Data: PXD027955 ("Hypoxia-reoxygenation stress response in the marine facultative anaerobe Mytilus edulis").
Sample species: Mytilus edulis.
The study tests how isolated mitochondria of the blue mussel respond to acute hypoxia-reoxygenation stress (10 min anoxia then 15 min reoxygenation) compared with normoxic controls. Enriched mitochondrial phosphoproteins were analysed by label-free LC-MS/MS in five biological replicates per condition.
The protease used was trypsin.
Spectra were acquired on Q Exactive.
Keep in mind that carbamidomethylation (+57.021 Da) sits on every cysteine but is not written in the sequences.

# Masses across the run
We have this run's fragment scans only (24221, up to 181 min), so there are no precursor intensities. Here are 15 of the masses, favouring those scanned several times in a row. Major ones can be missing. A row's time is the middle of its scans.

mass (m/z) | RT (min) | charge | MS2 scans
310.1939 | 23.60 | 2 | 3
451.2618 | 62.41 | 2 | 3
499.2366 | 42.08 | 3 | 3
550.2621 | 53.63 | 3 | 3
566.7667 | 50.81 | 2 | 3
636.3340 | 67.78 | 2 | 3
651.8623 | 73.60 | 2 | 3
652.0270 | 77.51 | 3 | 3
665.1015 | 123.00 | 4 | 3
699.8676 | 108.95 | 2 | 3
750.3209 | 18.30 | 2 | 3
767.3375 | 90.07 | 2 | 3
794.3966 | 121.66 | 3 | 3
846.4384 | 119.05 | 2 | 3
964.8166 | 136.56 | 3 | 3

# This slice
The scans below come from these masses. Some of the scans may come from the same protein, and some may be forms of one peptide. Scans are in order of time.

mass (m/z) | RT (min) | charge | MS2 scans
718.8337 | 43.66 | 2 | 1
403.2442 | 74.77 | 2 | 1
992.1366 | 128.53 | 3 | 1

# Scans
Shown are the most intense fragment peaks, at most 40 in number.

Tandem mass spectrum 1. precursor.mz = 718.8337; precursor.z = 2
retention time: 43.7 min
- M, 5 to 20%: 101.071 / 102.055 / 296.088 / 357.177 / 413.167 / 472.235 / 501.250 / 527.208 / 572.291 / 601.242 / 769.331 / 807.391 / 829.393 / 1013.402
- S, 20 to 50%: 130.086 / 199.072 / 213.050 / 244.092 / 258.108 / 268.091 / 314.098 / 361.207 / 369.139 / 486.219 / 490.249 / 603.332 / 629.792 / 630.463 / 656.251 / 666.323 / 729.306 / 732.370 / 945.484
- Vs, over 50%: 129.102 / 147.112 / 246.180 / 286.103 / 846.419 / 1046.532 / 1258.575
Peak identities: nothing assigned
Candidate peptides: unidentified

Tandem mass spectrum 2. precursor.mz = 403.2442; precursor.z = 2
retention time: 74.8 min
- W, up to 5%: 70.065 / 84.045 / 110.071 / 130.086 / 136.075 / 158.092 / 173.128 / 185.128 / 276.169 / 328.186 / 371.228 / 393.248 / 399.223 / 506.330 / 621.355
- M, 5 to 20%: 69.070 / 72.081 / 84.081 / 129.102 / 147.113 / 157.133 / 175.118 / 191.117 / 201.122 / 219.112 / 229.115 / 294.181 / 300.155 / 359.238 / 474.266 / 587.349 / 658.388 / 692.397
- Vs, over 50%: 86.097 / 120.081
Peak identities:
| m/z | ion |
|---|---|
| 72.081 | Imm-V |
| 84.081 | Imm-K-NH3 |
| 86.097 | Imm-L/I |
| 120.081 | Imm-F |
| 129.102 | y1-H2O |
| 130.086 | y1-NH3 |
| 147.113 | y1 |
| 157.133 | a2 |
| 185.128 | b2 |
| 276.169 | y2-H2O |
| 294.181 | y2 |
| 300.155 | b3 |
| 328.186 | int(DLV) |
| 393.248 | y3 |
| 399.223 | int(ADLV) |
| 506.330 | y4 |
| 621.355 | y5 |
| 692.397 | y6 |
Candidate peptides: {"IADLVFK": "secure, 98%"}
Likely also present: FAIDIAR/2 at m/z 403.23, with y1 175.118, b2 219.112, y3 359.238, y4 474.266, y5 587.349, y6 658.388

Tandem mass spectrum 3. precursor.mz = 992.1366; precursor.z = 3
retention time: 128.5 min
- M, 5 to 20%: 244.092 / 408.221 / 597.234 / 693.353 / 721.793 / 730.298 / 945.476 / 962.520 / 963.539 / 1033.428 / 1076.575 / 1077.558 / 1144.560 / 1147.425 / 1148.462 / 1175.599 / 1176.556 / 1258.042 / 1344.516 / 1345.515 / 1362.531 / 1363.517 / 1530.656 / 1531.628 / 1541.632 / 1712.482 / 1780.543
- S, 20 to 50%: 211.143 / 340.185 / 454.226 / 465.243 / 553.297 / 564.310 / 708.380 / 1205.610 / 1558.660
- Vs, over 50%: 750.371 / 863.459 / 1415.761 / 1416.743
Peak identities:
| m/z | ion |
|---|---|
| 211.143 | int(PI) |
| 244.092 | int(EN) |
| 340.185 | int(PIE) |
| 408.221 | y4 |
| 454.226 | int(PIEN) |
| 465.243 | y5 |
| 553.297 | int(PIENV) |
| 564.310 | y6 |
| 693.353 | y7 |
| 708.380 | y14++ |
| 721.793 | b13-NH3++ |
| 730.298 | b13++ |
| 750.371 | y8 |
| 863.459 | y9 |
| 962.520 | y10 |
| 1076.575 | y11 |
| 1147.425 | b10 |
| 1205.610 | y12 |
| 1344.516 | b12-H2O |
| 1345.515 | b12-NH3 |
| 1362.531 | b12 |
| 1415.761 | y14 |
| 1530.656 | a14 |
| 1541.632 | b14-NH3 |
| 1558.660 | b14 |
Candidate peptides: {"GSNTCEVHFDNTPVPIENVIGEVGGGFK selected as M+1": "probable, 85%"}

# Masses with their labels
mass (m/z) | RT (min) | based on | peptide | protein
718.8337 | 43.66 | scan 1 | unassigned | -
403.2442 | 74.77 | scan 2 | IADLVFK | Complex I assembly factor ACAD9, mitochondrial (A0A8S3PXC1)
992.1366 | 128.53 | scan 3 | GSNTCEVHFDNTPVPIENVIGEVGGGFK selected as M+1 | Complex I assembly factor ACAD9, mitochondrial (A0A8S3PXC1)

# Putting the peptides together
- Scans 2 and 3: 2 peptides of Complex I assembly factor ACAD9, mitochondrial (MEDL_4068, A0A8S3PXC1). These scans cover residues 800-827 and 1134-1140 of its 1154 residues.